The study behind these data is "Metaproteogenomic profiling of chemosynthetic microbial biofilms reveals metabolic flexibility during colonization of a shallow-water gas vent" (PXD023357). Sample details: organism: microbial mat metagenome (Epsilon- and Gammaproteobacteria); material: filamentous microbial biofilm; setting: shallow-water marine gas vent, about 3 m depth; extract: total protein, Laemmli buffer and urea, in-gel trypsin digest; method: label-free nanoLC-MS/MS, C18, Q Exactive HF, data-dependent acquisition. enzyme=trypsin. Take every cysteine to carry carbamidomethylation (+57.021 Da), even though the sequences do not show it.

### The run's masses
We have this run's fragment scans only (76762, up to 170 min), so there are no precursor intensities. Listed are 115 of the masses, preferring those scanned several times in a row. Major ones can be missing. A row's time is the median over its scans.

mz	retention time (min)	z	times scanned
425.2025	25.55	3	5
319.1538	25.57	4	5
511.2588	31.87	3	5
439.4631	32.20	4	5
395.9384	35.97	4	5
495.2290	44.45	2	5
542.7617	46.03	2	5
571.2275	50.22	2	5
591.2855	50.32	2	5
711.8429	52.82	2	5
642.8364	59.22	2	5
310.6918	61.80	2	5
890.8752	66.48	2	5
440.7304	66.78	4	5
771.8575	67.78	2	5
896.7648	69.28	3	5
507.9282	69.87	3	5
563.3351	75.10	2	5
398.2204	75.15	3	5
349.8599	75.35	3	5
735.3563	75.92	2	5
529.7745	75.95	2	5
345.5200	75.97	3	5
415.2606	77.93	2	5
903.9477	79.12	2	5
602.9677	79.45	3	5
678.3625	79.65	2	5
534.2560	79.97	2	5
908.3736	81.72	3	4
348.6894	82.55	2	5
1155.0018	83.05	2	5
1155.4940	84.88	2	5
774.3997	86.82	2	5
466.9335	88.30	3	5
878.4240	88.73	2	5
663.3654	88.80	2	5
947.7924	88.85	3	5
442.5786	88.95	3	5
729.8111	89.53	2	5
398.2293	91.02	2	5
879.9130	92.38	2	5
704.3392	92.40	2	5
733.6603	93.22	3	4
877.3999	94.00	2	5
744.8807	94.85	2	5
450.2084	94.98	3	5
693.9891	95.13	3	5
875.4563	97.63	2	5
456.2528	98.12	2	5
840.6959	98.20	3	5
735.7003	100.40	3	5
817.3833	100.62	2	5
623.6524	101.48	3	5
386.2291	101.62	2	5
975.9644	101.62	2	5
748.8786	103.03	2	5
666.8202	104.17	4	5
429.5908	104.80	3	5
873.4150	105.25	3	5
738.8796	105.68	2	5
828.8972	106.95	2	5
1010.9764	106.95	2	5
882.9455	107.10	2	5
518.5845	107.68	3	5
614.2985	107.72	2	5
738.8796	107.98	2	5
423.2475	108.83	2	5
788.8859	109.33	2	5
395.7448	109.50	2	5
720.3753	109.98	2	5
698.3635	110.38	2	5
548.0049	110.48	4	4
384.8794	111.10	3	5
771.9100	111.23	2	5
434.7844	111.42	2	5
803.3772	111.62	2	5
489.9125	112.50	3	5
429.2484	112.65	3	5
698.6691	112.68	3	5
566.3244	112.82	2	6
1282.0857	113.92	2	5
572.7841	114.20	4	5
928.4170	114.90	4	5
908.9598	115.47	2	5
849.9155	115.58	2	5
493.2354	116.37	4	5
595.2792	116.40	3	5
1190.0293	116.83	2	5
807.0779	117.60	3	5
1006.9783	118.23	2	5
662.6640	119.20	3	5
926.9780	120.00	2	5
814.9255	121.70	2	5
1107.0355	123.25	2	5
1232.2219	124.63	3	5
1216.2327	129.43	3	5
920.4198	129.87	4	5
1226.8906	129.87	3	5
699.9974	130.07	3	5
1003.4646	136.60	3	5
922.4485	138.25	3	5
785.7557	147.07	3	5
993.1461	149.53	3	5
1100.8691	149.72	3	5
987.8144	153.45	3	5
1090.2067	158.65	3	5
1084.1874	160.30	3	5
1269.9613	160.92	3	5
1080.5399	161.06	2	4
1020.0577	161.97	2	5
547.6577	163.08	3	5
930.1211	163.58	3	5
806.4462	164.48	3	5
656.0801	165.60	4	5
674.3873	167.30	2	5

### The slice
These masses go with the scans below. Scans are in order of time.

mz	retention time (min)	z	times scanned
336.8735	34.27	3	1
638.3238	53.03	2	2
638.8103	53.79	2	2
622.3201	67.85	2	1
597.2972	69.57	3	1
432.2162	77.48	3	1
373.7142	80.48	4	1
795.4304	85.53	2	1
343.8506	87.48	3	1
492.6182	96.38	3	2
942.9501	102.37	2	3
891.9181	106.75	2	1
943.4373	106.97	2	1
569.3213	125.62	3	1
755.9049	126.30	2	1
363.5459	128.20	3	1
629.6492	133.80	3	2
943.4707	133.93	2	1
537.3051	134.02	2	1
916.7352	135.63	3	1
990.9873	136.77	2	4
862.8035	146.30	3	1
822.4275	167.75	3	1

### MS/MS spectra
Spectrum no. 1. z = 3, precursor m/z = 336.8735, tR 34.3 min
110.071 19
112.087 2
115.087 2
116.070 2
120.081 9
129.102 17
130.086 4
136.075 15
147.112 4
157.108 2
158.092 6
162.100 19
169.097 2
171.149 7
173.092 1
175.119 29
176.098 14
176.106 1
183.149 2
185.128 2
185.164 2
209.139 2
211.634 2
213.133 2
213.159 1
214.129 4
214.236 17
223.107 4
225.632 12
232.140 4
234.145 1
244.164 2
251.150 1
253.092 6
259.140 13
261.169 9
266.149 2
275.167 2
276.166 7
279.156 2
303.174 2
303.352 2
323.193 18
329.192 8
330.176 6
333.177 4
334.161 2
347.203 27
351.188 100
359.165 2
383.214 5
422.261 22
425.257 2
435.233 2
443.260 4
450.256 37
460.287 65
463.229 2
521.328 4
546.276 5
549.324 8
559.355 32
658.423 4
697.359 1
Fragment matches: y1 +R = 175.119 | y2 +T = 276.166 | y3 +A = 347.203 | y4 +L = 460.287 | y5 +V = 559.355 | y6 +V = 658.423 | b2 +RG = 214.129 | b3 +H = 351.188 | b3^2 = 176.098 | b4 +V = 450.256 | b4^2 = 225.632 | b5 +V = 549.324 | b5^2 = 275.167 | y1-H2O = 157.108 | y1-NH3 = 158.092 | y2-NH3 = 259.140 | y3-H2O = 329.192 | y3-NH3 = 330.176 | y4-NH3 = 443.260 | b3-H2O = 333.177 | b3-NH3 = 334.161 | a3 = 323.193 | a4 = 422.261 | a5 = 521.328 | int AT = 173.092 | int LA = 185.128 | int VL-CO = 185.164 | int VL = 213.159 | imm H = 110.071 | imm R-NH3 = 112.087
Possible identities:
* RGHVVLATR (prob. 0.99)

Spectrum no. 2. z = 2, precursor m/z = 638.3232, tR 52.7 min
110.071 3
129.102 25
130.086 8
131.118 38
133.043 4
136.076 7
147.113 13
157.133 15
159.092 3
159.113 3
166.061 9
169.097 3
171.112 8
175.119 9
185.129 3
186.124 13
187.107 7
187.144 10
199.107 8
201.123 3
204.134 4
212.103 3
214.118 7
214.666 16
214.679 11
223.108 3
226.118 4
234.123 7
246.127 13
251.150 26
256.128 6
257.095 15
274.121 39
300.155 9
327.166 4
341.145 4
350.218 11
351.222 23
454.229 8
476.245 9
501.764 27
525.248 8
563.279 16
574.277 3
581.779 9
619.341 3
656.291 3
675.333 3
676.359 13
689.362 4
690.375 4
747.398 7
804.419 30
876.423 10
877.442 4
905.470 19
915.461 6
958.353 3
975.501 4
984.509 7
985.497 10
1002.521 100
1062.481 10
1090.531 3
Fragment matches: y1 +K = 147.113 | y4 +SNQ = 476.245 | y5 +S = 563.279 | y6 +L = 676.359 | y7 +A = 747.398 | y8 +G = 804.419 | y9 +T = 905.470 | y10 +P = 1002.521 | y10^2 = 501.764 | y11^2 +C = 581.779 | b2 +IC = 274.121 | y1-H2O = 129.102 | y1-NH3 = 130.086 | y10-H2O = 984.509 | y10-NH3 = 985.497 | a2 = 246.127 | int AL-CO = 157.133 | int PT-CO = 171.112 | int AL = 185.129 | int PT = 199.107 | int LS = 201.123 | int PTG = 256.128 | int PTGA = 327.166 | imm C(cam) = 133.043
Possible identities:
* ICPTGALSSNQK (prob. 0.99)

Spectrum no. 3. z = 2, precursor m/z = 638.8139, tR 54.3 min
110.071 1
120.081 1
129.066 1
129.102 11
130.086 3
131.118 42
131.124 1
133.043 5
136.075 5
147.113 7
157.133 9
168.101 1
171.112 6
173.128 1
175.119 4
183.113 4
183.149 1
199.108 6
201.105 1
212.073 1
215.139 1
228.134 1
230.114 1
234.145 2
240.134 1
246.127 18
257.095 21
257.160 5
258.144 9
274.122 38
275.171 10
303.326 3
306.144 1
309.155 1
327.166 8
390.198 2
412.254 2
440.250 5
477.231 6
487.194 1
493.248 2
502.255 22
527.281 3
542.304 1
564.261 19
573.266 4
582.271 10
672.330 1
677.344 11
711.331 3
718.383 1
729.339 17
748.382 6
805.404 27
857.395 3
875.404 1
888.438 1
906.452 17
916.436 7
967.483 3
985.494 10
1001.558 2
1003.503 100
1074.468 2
Compared with scan 2, the neutral mass is about 0.98 Da heavier. Recurring here: that scan's b2 and y1. Moved by the same mass: scan 2's y4 to 477.231, y5 to 564.261, y6 to 677.344, y7 to 748.382, y8 to 805.404.
Fragment matches: y1 +K = 147.113 | y2 +Q = 275.171 | y3 +N(deam) = 390.198 | y4 +S = 477.231 | y5 +S = 564.261 | y6 +L = 677.344 | y7 +A = 748.382 | y8 +G = 805.404 | y9 +T = 906.452 | y10 +P = 1003.503 | y10^2 = 502.255 | y11^2 +C = 582.271 | b2 +IC = 274.122 | y1-H2O = 129.102 | y1-NH3 = 130.086 | y2-H2O = 257.160 | y2-NH3 = 258.144 | y9-H2O = 888.438 | y10-H2O = 985.494 | y10-H2O^2 = 493.248 | y11-H2O^2 = 573.266 | a2 = 246.127 | int GA = 129.066 | int PT-CO = 171.112 | int PT = 199.108 | int TGA = 230.114 | int PTGA = 327.166 | int PTGAL = 440.250 | int PTGALS = 527.281 | imm C(cam) = 133.043
Possible identities:
* ICPTGALSSN(deam)QK (prob. 0.99)

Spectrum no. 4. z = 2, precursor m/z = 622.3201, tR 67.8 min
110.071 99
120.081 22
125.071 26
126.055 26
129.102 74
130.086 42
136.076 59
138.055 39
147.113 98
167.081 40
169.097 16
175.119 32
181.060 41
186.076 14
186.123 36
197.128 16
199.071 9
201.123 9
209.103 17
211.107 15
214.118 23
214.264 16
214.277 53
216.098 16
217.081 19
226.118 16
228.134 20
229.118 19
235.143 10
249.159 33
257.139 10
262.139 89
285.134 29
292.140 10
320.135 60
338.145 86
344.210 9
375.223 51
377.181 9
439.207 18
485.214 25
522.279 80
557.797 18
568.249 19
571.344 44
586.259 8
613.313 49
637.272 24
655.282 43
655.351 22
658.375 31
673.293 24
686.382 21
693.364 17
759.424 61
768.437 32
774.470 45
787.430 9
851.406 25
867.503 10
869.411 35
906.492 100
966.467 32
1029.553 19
Fragment matches: y1 +K = 147.113 | y2 +D = 262.139 | y3 +L = 375.223 | y5 +PV = 571.344 | y6 +S = 658.375 | y7 +T = 759.424 | y8 +F = 906.492 | y9^2 +H = 522.279 | y10^2 +A = 557.797 | b3 +EAH = 338.145 | b4 +F = 485.214 | b5 +T = 586.259 | b6 +S = 673.293 | b8 +PV = 869.411 | y1-H2O = 129.102 | y1-NH3 = 130.086 | b3-H2O = 320.135 | b5-H2O = 568.249 | b6-H2O = 655.282 | b8-H2O = 851.406 | precursor-H2O^2 = 613.313 | int PV = 197.128 | int LD-CO = 201.123 | int AH = 209.103 | int LD = 229.118 | int HF-CO = 257.139 | int HF = 285.134 | imm H = 110.071 | imm F = 120.081
Possible identities:
* EAHFTSPVLDK (prob. 0.99)

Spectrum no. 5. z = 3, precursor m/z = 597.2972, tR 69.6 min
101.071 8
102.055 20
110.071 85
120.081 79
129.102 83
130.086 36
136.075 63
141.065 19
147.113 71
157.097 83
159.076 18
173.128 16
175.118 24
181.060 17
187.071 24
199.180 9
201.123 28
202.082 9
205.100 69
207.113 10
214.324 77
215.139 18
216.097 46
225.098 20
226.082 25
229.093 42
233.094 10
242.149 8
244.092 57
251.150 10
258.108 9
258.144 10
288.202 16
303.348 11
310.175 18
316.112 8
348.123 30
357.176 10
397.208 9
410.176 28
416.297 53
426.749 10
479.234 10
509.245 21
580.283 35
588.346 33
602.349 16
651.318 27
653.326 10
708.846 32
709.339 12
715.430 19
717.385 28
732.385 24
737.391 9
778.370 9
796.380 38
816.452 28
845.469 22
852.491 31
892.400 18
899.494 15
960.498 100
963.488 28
Fragment matches: y1 +K = 147.113 | y3 +LR = 416.297 | y5 +GD = 588.346 | y6 +E = 717.385 | y7 +V = 816.452 | y8 +M(ox) = 963.488 | y11^2 +ENV = 653.326 | b2 +NE = 244.092 | b3 +I = 357.176 | y1-H2O = 129.102 | y1-NH3 = 130.086 | y8-CH4SO = 899.494 | y12-NH3^2 = 708.846 | b2-H2O = 226.082 | a2 = 216.097 | imm Q = 101.071 | imm E = 102.055
Possible identities:
* NEIQENVM(ox)VEGDLRK (prob. 0.99)

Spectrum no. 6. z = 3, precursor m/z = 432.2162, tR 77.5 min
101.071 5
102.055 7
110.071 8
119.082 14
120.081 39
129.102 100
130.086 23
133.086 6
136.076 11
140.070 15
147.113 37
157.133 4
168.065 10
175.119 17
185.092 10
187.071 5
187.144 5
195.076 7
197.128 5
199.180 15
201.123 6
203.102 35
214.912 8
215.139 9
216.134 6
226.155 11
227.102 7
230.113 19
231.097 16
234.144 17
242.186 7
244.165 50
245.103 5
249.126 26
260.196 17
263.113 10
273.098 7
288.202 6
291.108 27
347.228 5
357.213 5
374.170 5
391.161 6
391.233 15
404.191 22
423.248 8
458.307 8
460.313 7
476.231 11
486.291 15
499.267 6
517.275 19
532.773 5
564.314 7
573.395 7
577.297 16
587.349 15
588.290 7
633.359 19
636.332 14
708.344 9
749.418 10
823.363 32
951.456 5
Fragment matches: y1 +K = 147.113 | y2 +P = 244.165 | y3 +F = 391.233 | y5 +GE = 577.297 | y7 +DM = 823.363 | y8 +K = 951.456 | y8^2 = 476.231 | y9^2 +L = 532.773 | b2 +TE = 231.097 | y1-H2O = 129.102 | y1-NH3 = 130.086 | y2-H2O = 226.155 | y10-H2O^2 = 588.290 | a2 = 203.102 | int LKD = 357.213 | int EFP = 374.170 | imm E = 102.055 | imm F = 120.081
Possible identities:
* TELKDMGEFPK (prob. 0.99)

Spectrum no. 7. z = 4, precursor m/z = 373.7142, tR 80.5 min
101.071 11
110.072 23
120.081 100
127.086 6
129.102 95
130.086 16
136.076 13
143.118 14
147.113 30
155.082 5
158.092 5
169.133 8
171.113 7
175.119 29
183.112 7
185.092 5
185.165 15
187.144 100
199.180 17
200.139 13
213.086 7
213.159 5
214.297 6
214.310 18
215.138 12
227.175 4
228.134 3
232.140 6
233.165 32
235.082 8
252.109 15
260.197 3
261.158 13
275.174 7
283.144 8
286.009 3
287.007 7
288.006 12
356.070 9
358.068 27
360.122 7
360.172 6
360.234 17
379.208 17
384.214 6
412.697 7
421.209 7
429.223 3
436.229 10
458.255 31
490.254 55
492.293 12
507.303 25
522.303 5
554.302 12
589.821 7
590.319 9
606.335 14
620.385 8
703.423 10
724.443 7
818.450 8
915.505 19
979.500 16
Fragment matches: y1 +R = 175.119 | y3 +GK = 360.234 | y4 +F = 507.303 | y5 +L = 620.385 | y6^2 +M(ox) = 384.214 | y8 +PD = 979.500 | y8^2 = 490.254 | y9^2 +K = 554.302 | y10^2 +A = 589.821 | b2 +TL = 215.138 | y1-NH3 = 158.092 | y6-CH4SO = 703.423 | y7-CH4SO = 818.450 | y8-CH4SO = 915.505 | y8-CH4SO^2 = 458.255 | y9-CH4SO^2 = 522.303 | a2 = 187.144 | int PDM(ox) = 360.122 | imm F = 120.081 | y10^2 13C = 590.319
Possible identities:
* TLVAKPDM(ox)LFGKR (prob. 0.99)

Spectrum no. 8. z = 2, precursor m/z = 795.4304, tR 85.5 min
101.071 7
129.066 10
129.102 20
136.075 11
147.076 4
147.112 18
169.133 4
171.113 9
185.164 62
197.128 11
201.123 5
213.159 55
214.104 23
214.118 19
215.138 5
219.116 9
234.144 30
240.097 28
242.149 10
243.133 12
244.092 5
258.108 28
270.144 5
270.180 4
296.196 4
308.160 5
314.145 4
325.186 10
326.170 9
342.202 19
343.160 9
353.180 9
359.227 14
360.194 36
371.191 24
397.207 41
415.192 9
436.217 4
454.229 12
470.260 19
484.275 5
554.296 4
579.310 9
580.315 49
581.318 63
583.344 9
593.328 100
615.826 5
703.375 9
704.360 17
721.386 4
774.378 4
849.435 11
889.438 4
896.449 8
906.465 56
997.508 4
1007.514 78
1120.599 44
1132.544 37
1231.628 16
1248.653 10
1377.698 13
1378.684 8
Fragment matches: y1 +K = 147.112 | y2 +S = 234.144 | y5 +P(ox)VF = 593.328 | y6 +Q = 721.386 | y8 +GQ = 906.465 | y9 +T = 1007.514 | y10 +L = 1120.599 | y11 +Q = 1248.653 | y12 +E = 1377.698 | b2 +VL = 213.159 | b3 +E = 342.202 | b4 +Q = 470.260 | b5 +L = 583.344 | y1-H2O = 129.102 | y6-H2O = 703.375 | y6-NH3 = 704.360 | y8-NH3 = 889.438 | y11-NH3 = 1231.628 | y11-H2O^2 = 615.826 | a2 = 185.164 | int LT-H2O = 197.128 | int LT = 215.138 | int EQ-H2O = 240.097 | int QL = 242.149 | int LE = 243.133 | int EQ = 258.108 | int GQQ = 314.145 | int LEQ-H2O = 353.180 | int P(ox)VF = 360.194 | int LEQ = 371.191 | int TGQQ = 415.192 | int LEQL = 484.275 | imm Q = 101.071
Possible identities:
* VLEQLTGQQP(ox)VFSK (prob. 0.40)

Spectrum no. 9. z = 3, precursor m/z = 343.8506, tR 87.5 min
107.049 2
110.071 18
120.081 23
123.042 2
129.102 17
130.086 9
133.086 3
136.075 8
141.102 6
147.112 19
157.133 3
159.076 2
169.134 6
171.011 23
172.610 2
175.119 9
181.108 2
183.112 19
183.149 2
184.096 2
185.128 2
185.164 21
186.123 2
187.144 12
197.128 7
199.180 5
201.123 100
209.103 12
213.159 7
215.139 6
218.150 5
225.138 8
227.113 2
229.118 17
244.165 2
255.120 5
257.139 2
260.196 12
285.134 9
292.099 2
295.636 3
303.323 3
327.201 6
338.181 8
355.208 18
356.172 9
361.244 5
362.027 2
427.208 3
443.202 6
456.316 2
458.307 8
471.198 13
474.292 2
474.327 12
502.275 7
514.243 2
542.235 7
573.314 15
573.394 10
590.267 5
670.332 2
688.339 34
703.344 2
Fragment matches: y1 +K = 147.112 | y2 +A = 218.150 | y3 +H = 355.208 | y4 +F = 502.275 | y5 +A = 573.314 | y6 +D = 688.339 | b2 +LD = 229.118 | y1-H2O = 129.102 | y1-NH3 = 130.086 | y6-H2O = 670.332 | a2 = 201.123 | int HA-CO = 181.108 | int HA = 209.103 | int FH-CO = 257.139 | int FH = 285.134 | int AFH = 356.172 | int AFHA = 427.208 | int DAFH = 471.198 | imm H = 110.071 | imm F = 120.081
Possible identities:
* LDLDAFHAK (prob. 0.50)
* LDIDAFHAK (prob. 0.50)

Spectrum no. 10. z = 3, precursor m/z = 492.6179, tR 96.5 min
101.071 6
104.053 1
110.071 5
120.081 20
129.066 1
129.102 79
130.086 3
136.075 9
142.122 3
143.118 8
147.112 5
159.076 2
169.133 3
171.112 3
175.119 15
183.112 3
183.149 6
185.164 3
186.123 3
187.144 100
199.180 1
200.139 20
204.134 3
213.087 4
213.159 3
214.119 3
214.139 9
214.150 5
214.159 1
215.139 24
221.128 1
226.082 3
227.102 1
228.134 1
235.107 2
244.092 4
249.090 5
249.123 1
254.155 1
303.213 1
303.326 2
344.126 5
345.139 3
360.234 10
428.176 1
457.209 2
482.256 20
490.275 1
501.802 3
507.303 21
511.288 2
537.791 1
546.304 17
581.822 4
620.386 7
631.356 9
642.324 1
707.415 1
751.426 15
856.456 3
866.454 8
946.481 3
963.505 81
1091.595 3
Compared with scan 7, this peptide measures about 16.00 Da lighter. Shared peaks include that scan's b2, y1, y3, y4 and y5. Shifted by that mass, divided by the ion's charge: that scan's y8 to 963.505, y8^2 to 482.256, y9^2 to 546.304, y10^2 to 581.822.
Fragment matches: y1 +R = 175.119 | y2 +K = 303.213 | y3 +G = 360.234 | y4 +F = 507.303 | y4^2 = 254.155 | y5 +L = 620.386 | y6 +M = 751.426 | y7 +D = 866.454 | y8 +P = 963.505 | y8^2 = 482.256 | y9 +K = 1091.595 | y9^2 = 546.304 | y10^2 +A = 581.822 | y11^2 +V = 631.356 | b2 +TL = 215.139 | b8 = 856.456 | y4-NH3 = 490.275 | y8-NH3 = 946.481 | y9-NH3^2 = 537.791 | a2 = 187.144 | int VA-CO = 143.118 | int VA = 171.112 | int LV-CO = 185.164 | int GK = 186.123 | int AK = 200.139 | int PD = 213.087 | int LV = 213.159 | int PDM = 344.126 | int PDML = 457.209 | imm M = 104.053 | imm F = 120.081
Possible identities:
* TLVAKPDMLFGKR (prob. 0.99)

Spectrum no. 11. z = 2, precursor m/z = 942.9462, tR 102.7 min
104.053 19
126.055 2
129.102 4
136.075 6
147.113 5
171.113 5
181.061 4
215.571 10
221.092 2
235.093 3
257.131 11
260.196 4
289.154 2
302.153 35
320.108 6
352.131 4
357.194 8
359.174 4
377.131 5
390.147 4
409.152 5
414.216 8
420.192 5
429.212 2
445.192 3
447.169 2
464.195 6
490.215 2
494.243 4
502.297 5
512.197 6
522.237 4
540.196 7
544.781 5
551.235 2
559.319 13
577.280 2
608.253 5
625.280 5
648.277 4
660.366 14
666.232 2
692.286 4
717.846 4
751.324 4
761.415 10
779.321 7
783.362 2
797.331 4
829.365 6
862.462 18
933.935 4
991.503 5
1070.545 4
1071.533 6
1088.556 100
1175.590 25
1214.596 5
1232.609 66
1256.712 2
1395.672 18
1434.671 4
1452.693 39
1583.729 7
Fragment matches: y1 +K = 147.113 | y2 +L = 260.196 | y5 +GNA = 502.297 | y6 +G = 559.319 | y7 +T = 660.366 | y8 +T = 761.415 | y9 +T = 862.462 | y10 +E = 991.503 | y11 +P = 1088.556 | y11^2 = 544.781 | y12 +S = 1175.590 | y13 +G = 1232.609 | y14 +Y = 1395.672 | y15 +G = 1452.693 | y16 +M = 1583.729 | b2 +IG = 171.113 | b3 +M = 302.153 | b5 +MG = 490.215 | b8 +YGS = 797.331 | y1-H2O = 129.102 | y11-H2O = 1070.545 | y11-NH3 = 1071.533 | y13-H2O = 1214.596 | y15-H2O = 1434.671 | y15-H2O^2 = 717.846 | y16-H2O^2 = 783.362 | b7-H2O = 692.286 | b8-H2O = 779.321 | precursor-H2O^2 = 933.935 | int GY = 221.092 | int GMM = 320.108 | int MGY = 352.131 | int GMMG = 377.131 | int MGYG = 409.152 | imm M = 104.053 | imm Y = 136.075
Possible identities:
* IGMMGYGSPETTTGGNALK (prob. 0.99)

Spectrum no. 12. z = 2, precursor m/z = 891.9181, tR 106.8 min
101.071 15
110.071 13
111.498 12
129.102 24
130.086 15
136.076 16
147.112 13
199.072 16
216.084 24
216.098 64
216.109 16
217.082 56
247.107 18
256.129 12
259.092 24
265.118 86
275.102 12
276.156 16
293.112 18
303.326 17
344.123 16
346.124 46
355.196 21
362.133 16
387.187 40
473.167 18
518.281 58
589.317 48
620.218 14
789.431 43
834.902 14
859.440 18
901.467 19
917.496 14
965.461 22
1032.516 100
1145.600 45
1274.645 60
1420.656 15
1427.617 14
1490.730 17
Fragment matches: y1 +K = 147.112 | y2 +E = 276.156 | y4 +LE = 518.281 | y5 +A = 589.317 | y7 +SL = 789.431 | y8 +Q = 917.496 | y9 +D = 1032.516 | y10 +I = 1145.600 | y11 +E = 1274.645 | y13 +SE = 1490.730 | b2 +EY = 293.112 | y1-H2O = 129.102 | y1-NH3 = 130.086 | y3-H2O = 387.187 | b2-H2O = 275.102 | b3-H2O = 362.133 | b5-H2O = 620.218 | a2 = 265.118 | int SE-H2O = 199.072 | int QS = 216.098 | int SE = 217.082 | int EE = 259.092 | int SEE = 346.124 | imm Q = 101.071 | imm Y = 136.076
Possible identities:
* EYSEEIDQSLALEEK (prob. 0.99)

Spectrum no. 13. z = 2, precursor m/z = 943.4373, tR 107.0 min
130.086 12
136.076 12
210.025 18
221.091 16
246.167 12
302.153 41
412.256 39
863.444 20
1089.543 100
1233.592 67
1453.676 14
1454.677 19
Against scan 11, this peptide measures about 0.98 Da heavier. Shared peaks include scan 11's b3. Shifted by that mass: that scan's y9 to 863.444, y11 to 1089.543, y13 to 1233.592, y15 to 1453.676.
Fragment matches: y9 = 863.444 | y11 +PE = 1089.543 | y13 +GS = 1233.592 | y15 +GY = 1453.676 | b3 +IGM = 302.153 | y1-NH3 = 130.086 | int GY = 221.091 | imm Y = 136.076 | y15 13C = 1454.677
Possible identities:
* IGMMGYGSPETTTGGN(deam)ALK (prob. 0.75)

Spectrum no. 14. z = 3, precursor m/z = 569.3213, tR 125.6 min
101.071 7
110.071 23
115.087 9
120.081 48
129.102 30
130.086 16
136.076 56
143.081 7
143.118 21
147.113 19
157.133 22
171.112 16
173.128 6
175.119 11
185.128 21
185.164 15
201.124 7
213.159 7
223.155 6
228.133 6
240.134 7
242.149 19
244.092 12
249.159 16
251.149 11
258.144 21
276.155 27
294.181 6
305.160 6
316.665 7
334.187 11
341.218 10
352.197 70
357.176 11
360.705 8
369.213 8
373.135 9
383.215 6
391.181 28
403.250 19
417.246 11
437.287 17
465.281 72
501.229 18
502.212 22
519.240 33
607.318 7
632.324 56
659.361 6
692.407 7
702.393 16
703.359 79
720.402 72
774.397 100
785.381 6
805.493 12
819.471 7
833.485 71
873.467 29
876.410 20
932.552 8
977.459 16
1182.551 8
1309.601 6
Fragment matches: y1 +K = 147.113 | y2 +E = 276.155 | y3 +D = 391.181 | y4 +Q = 519.240 | y5 +I = 632.324 | y5^2 = 316.665 | y6 +A = 703.359 | y7 +A = 774.397 | y8 +V = 873.467 | b3 +LTH = 352.197 | b4 +I = 465.281 | b7 +PTG = 720.402 | b7^2 = 360.705 | b8 +I = 833.485 | b8^2 = 417.246 | b9 +V = 932.552 | y1-H2O = 129.102 | y1-NH3 = 130.086 | y2-H2O = 258.144 | y4-H2O = 501.229 | y4-NH3 = 502.212 | b3-H2O = 334.187 | b7-H2O = 702.393 | a4 = 437.287 | a7 = 692.407 | a8 = 805.493 | int AA-CO = 115.087 | int AA = 143.081 | int GI-CO = 143.118 | int AI-CO = 157.133 | int GI = 171.112 | int AI = 185.128 | int IV-CO = 185.164 | int IV = 213.159 | int HI-CO = 223.155 | int IQ = 242.149 | int QD = 244.092 | int HI = 251.149 | int GIVA = 341.218 | int IQD = 357.176 | int IPTG = 369.213 | int QDE = 373.135 | imm Q = 101.071 | imm H = 110.071
Possible identities:
* LTHIPTGIVAAIQDEK (prob. 0.90)
* LTHLPTGIVAAIQDEK (prob. 0.10)

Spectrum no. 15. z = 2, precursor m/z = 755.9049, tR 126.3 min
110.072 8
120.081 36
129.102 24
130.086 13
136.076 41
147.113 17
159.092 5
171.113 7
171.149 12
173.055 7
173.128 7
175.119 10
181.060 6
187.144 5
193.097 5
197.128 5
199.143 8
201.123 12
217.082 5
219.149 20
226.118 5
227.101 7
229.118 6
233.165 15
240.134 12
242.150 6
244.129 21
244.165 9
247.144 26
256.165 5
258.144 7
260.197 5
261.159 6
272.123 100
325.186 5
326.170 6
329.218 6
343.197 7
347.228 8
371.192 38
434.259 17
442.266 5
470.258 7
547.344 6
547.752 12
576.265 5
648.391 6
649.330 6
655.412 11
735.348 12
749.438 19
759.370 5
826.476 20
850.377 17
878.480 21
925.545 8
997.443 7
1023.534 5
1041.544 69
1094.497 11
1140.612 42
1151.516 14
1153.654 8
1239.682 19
Fragment matches: y1 +K = 147.113 | y2 +L = 260.197 | y3 +S = 347.228 | y4 +S = 434.259 | y5 +I = 547.344 | y6 +T = 648.391 | y7 +T = 749.438 | y8 +T(fo) = 878.480 | y9 +Y = 1041.544 | y10 +V = 1140.612 | y11 +V = 1239.682 | b2 +DG = 173.055 | b3 +V = 272.123 | b4 +V = 371.192 | b5 +V = 470.258 | y1-H2O = 129.102 | y1-NH3 = 130.086 | y3-H2O = 329.218 | y9-H2O = 1023.534 | a3 = 244.129 | a4 = 343.197 | a5 = 442.266 | int VV-CO = 171.149 | int IS-CO = 173.128 | int VV = 199.143 | int IS = 201.123 | int GVV = 256.165 | imm Y = 136.076
Possible identities:
* DGVVVYT(fo)TTISSLK (prob. 0.90)

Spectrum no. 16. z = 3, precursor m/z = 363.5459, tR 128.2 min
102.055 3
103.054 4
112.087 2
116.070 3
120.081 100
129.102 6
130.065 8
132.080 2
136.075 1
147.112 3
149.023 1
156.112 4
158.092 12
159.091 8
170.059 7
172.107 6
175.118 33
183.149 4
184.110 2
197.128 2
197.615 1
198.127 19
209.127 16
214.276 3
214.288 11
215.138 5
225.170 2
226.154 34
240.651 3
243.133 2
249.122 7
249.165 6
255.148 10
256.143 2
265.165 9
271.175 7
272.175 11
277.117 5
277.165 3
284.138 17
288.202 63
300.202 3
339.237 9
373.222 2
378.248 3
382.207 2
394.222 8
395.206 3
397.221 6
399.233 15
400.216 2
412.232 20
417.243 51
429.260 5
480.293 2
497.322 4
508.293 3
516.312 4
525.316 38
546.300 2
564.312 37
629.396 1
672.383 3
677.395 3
Fragment matches: y1 +R = 175.118 | y2 +L = 288.202 | y3 +E = 417.243 | y3^2 = 209.127 | y4 +F = 564.312 | y5 +I = 677.395 | b2 +KP = 226.154 | b3 +W = 412.232 | b4 +I = 525.316 | b5 +F = 672.383 | y1-NH3 = 158.092 | y2-NH3 = 271.175 | y3-H2O = 399.233 | y3-NH3 = 400.216 | y4-H2O = 546.300 | b3-H2O = 394.222 | b3-NH3 = 395.206 | b3-H2O^2 = 197.615 | b4-NH3 = 508.293 | a4 = 497.322 | int EL-CO = 215.138 | int EL = 243.133 | int FE-CO = 249.122 | int PW-CO = 256.143 | int FE = 277.117 | int PW = 284.138 | int PWI = 397.221 | imm E = 102.055 | imm R-NH3 = 112.087 | imm F = 120.081 | imm W = 159.091
Possible identities:
* KPWIFELR (prob. 0.98)

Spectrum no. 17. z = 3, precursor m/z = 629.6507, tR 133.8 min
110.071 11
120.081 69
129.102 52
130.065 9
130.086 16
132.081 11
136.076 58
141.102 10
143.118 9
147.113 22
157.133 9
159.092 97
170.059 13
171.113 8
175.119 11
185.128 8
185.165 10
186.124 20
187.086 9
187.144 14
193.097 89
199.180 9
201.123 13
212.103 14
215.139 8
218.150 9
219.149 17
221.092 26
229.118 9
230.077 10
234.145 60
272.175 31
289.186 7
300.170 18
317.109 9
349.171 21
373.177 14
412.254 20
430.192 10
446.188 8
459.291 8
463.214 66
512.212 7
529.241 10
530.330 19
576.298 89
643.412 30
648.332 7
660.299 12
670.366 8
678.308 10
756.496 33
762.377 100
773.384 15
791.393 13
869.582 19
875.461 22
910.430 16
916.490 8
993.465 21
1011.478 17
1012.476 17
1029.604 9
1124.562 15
Fragment matches: y1 +K = 147.113 | y2 +S = 234.145 | y3 +D = 349.171 | y4 +N = 463.214 | y5 +I = 576.298 | y6 +W = 762.377 | y7 +L = 875.461 | b2 +GY = 221.092 | y1-H2O = 129.102 | y1-NH3 = 130.086 | y4-NH3 = 446.188 | y6-NH3^2 = 373.177 | a2 = 193.097 | int LG-CO = 143.118 | int LG = 171.113 | int GK = 186.124 | int ND = 230.077 | int LW-CO = 272.175 | int LW = 300.170 | int NDS = 317.109 | int INDS = 430.192 | int WIND = 529.241 | imm F = 120.081 | imm Y = 136.076 | imm W = 159.092
Possible identities:
* GYLGKDDFNLWINDSK as its M+2 isotope (prob. 0.85)

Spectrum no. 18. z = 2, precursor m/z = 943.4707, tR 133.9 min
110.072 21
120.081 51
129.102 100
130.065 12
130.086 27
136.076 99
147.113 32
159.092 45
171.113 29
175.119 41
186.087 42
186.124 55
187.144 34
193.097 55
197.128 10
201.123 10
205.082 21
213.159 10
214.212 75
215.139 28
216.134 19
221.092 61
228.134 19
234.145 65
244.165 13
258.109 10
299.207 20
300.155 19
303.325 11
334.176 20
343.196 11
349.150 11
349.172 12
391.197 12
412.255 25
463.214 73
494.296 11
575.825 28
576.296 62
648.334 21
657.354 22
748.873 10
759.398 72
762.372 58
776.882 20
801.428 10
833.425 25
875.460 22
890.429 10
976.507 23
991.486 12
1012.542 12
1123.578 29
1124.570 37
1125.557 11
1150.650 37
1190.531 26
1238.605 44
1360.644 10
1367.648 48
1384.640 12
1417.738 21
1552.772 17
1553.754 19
Fragment matches: y1 +K = 147.113 | y2 +S = 234.145 | y3 +D = 349.172 | y4 +N = 463.214 | y5 +I = 576.296 | y6 +W = 762.372 | y7 +L = 875.460 | b2 +GY = 221.092 | b3 +L = 334.176 | b4 +G = 391.197 | y1-H2O = 129.102 | y1-NH3 = 130.086 | y2-H2O = 216.134 | a2 = 193.097 | int LGK = 299.207 | imm F = 120.081 | imm Y = 136.076 | imm W = 159.092
Possible identities:
* GYLGKDDFNLWINDSK as its M+1 isotope (prob. 0.90)

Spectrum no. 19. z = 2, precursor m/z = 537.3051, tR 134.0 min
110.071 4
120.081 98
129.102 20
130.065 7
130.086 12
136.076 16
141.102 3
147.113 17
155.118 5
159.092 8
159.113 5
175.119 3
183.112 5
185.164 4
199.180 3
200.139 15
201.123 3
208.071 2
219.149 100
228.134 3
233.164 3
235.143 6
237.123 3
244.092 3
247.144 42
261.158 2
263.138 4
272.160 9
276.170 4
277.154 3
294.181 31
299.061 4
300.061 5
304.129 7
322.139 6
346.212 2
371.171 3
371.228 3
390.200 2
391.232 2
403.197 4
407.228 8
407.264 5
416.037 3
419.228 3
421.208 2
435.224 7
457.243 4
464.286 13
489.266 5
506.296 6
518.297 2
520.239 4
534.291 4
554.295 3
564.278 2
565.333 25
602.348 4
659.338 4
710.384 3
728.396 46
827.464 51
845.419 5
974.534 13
Fragment matches: y1 +K = 147.113 | y2 +F = 294.181 | y3 +L = 407.264 | y4 +G = 464.286 | y5 +T = 565.333 | y6 +Y = 728.396 | y7 +V = 827.464 | y8 +F = 974.534 | b2 +VF = 247.144 | b3 +V = 346.212 | y1-H2O = 129.102 | y1-NH3 = 130.086 | y2-H2O = 276.170 | y2-NH3 = 277.154 | y6-H2O = 710.384 | a2 = 219.149 | int LF-CO = 233.164 | int VY-CO = 235.143 | int LF = 261.158 | int VY = 263.138 | int TGL = 272.160 | int YTG-H2O = 304.129 | int YTG = 322.139 | int TGLF = 419.228 | int VYTG = 421.208 | int YTGL = 435.224 | imm F = 120.081 | imm Y = 136.076
Possible identities:
* VFVYTGLFK (prob. 0.99)

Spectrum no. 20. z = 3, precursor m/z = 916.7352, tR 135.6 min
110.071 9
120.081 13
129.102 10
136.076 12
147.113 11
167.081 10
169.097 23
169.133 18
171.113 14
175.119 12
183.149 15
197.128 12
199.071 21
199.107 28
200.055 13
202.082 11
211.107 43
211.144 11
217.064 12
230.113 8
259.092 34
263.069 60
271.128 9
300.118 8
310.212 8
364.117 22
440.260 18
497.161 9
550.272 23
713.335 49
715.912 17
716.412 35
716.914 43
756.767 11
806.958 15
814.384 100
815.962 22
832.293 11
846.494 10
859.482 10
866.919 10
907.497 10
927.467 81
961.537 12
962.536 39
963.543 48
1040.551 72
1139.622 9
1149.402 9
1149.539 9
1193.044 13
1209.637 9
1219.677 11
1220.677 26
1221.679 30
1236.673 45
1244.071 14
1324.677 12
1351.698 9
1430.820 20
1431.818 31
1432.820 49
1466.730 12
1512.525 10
Fragment matches: y1 +R = 175.119 | y4 +NNF = 550.272 | y5 +Y = 713.335 | y6 +T = 814.384 | y7 +L = 927.467 | y8 +L = 1040.551 | y9 +V = 1139.622 | y10 +P = 1236.673 | y11 +D = 1351.698 | y12 +D = 1466.730 | y14^2 +HE = 866.919 | y20^2 = 1193.044 | b2 +M(ox)D = 263.069 | b3 +T = 364.117 | b13 = 1512.525 | b13^2 = 756.767 | b2-CH4SO = 199.071 | b3-CH4SO = 300.118 | int PV-CO = 169.133 | int PV = 197.128 | int PVL = 310.212 | int HEDD = 497.161 | imm H = 110.071 | imm F = 120.081 | imm Y = 136.076
Possible identities:
* M(ox)DTSTEGFMHEDDPVLLTYNNFR (prob. 0.99)

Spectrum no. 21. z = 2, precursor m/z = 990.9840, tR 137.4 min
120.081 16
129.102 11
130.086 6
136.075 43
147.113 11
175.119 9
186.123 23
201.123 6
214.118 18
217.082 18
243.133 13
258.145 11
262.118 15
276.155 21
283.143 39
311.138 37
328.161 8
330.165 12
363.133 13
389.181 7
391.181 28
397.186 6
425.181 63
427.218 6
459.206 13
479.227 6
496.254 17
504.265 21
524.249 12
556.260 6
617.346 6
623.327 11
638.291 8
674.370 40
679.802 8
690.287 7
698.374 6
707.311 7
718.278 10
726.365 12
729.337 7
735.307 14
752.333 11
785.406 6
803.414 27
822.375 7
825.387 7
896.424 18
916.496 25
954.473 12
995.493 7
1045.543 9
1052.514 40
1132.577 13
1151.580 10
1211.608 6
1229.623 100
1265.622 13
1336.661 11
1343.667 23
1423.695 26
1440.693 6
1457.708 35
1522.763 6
Fragment matches: y1 +K = 147.113 | y2 +E = 276.155 | y3 +D = 391.181 | y6 +ALV = 674.370 | y7 +E = 803.414 | y8 +I = 916.496 | y9 +E = 1045.543 | y10 +S = 1132.577 | y11 +P = 1229.623 | y12 +N = 1343.667 | y13 +N = 1457.708 | b2 +YF = 311.138 | b3 +N = 425.181 | b4 +V = 524.249 | b5 +N = 638.291 | b6 +N = 752.333 | y1-H2O = 129.102 | y1-NH3 = 130.086 | y2-H2O = 258.145 | y7-H2O = 785.406 | y11-H2O = 1211.608 | y13-NH3 = 1440.693 | b6-NH3 = 735.307 | a2 = 283.143 | a3 = 397.186 | a4 = 496.254 | int NV-CO = 186.123 | int NV = 214.118 | int SE = 217.082 | int EI = 243.133 | int FN = 262.118 | int NVN = 328.161 | int SEI = 330.165 | int PSEI = 427.218 | int SEIE = 459.206 | int PSEIE = 556.260 | imm F = 120.081 | imm Y = 136.075
Possible identities:
* YFNVNNPSEIEALVDEK (prob. 0.98)

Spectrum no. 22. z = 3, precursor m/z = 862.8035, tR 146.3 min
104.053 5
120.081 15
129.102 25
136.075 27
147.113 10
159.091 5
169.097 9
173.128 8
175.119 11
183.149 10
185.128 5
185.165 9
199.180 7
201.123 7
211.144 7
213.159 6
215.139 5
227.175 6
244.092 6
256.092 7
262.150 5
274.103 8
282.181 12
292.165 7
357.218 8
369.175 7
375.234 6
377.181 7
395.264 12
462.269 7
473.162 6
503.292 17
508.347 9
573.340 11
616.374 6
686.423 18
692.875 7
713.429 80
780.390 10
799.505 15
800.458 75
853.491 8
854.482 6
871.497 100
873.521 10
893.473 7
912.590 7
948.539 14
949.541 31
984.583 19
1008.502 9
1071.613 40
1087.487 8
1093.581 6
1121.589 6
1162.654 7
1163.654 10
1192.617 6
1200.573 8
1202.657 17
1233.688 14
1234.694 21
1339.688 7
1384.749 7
Fragment matches: y1 +R = 175.119 | y2 +S = 262.150 | y3 +L = 375.234 | y5 +GA = 503.292 | y6 +I = 616.374 | y7 +P = 713.429 | y7^2 = 357.218 | y8 +S = 800.458 | y9 +A = 871.497 | y10 +I = 984.583 | y11 +S = 1071.613 | y12 +M = 1202.657 | b2 +KY = 292.165 | b5 +PAI = 573.340 | b6 +I = 686.423 | b7 +I = 799.505 | b8 +L = 912.590 | b12 = 1384.749 | b12^2 = 692.875 | y9-H2O = 853.491 | int PA = 169.097 | int SI-CO = 173.128 | int PI-CO = 183.149 | int AI = 185.128 | int II-CO = 199.180 | int SI = 201.123 | int PI = 211.144 | int II = 227.175 | int NE = 244.092 | int PAI = 282.181 | int PAII = 395.264 | int NDNE = 473.162 | int PAIII = 508.347 | imm M = 104.053 | imm Y = 136.075
Possible identities:
* KYPAIIILNDNEMSIASPIGALSR (prob. 0.99)

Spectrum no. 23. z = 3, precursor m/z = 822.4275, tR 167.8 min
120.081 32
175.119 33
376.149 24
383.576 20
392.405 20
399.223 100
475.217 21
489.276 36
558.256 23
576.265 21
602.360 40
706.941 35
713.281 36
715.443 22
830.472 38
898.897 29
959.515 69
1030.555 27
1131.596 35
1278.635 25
Fragment matches: y1 +R = 175.119 | y4 +NTV = 489.276 | y5 +I = 602.360 | y6 +I = 715.443 | y7 +D = 830.472 | y8 +E = 959.515 | y9 +A = 1030.555 | y10 +T = 1131.596 | y11 +M(ox) = 1278.635 | b4 = 399.223 | int PDY = 376.149 | int PDYV = 475.217 | int PDYVT = 576.265
Possible identities:
* LGLDIPDYVTVM(ox)TAEDIINTVR as its M+1 isotope (prob. 0.90)

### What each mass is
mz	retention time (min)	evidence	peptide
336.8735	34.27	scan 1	RGHVVLATR
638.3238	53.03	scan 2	ICPTGALSSNQK
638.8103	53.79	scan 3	ICPTGALSSN(deam)QK
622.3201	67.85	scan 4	EAHFTSPVLDK
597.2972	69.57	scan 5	NEIQENVM(ox)VEGDLRK
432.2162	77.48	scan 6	TELKDMGEFPK
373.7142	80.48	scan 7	TLVAKPDM(ox)LFGKR
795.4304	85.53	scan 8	VLEQLTGQQP(ox)VFSK (only a guess)
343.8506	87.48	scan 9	LDLDAFHAK (I or L uncertain)
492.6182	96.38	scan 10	TLVAKPDMLFGKR
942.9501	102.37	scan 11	IGMMGYGSPETTTGGNALK
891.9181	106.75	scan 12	EYSEEIDQSLALEEK
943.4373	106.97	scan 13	IGMMGYGSPETTTGGN(deam)ALK (uncertain)
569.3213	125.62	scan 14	LTHIPTGIVAAIQDEK
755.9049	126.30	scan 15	DGVVVYT(fo)TTISSLK
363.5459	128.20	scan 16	KPWIFELR
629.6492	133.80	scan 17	GYLGKDDFNLWINDSK as its M+2 isotope
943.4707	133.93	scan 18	GYLGKDDFNLWINDSK as its M+1 isotope
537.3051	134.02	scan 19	VFVYTGLFK
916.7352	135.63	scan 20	M(ox)DTSTEGFMHEDDPVLLTYNNFR
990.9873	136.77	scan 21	YFNVNNPSEIEALVDEK
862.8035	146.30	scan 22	KYPAIIILNDNEMSIASPIGALSR
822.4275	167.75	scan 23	LGLDIPDYVTVM(ox)TAEDIINTVR as its M+1 isotope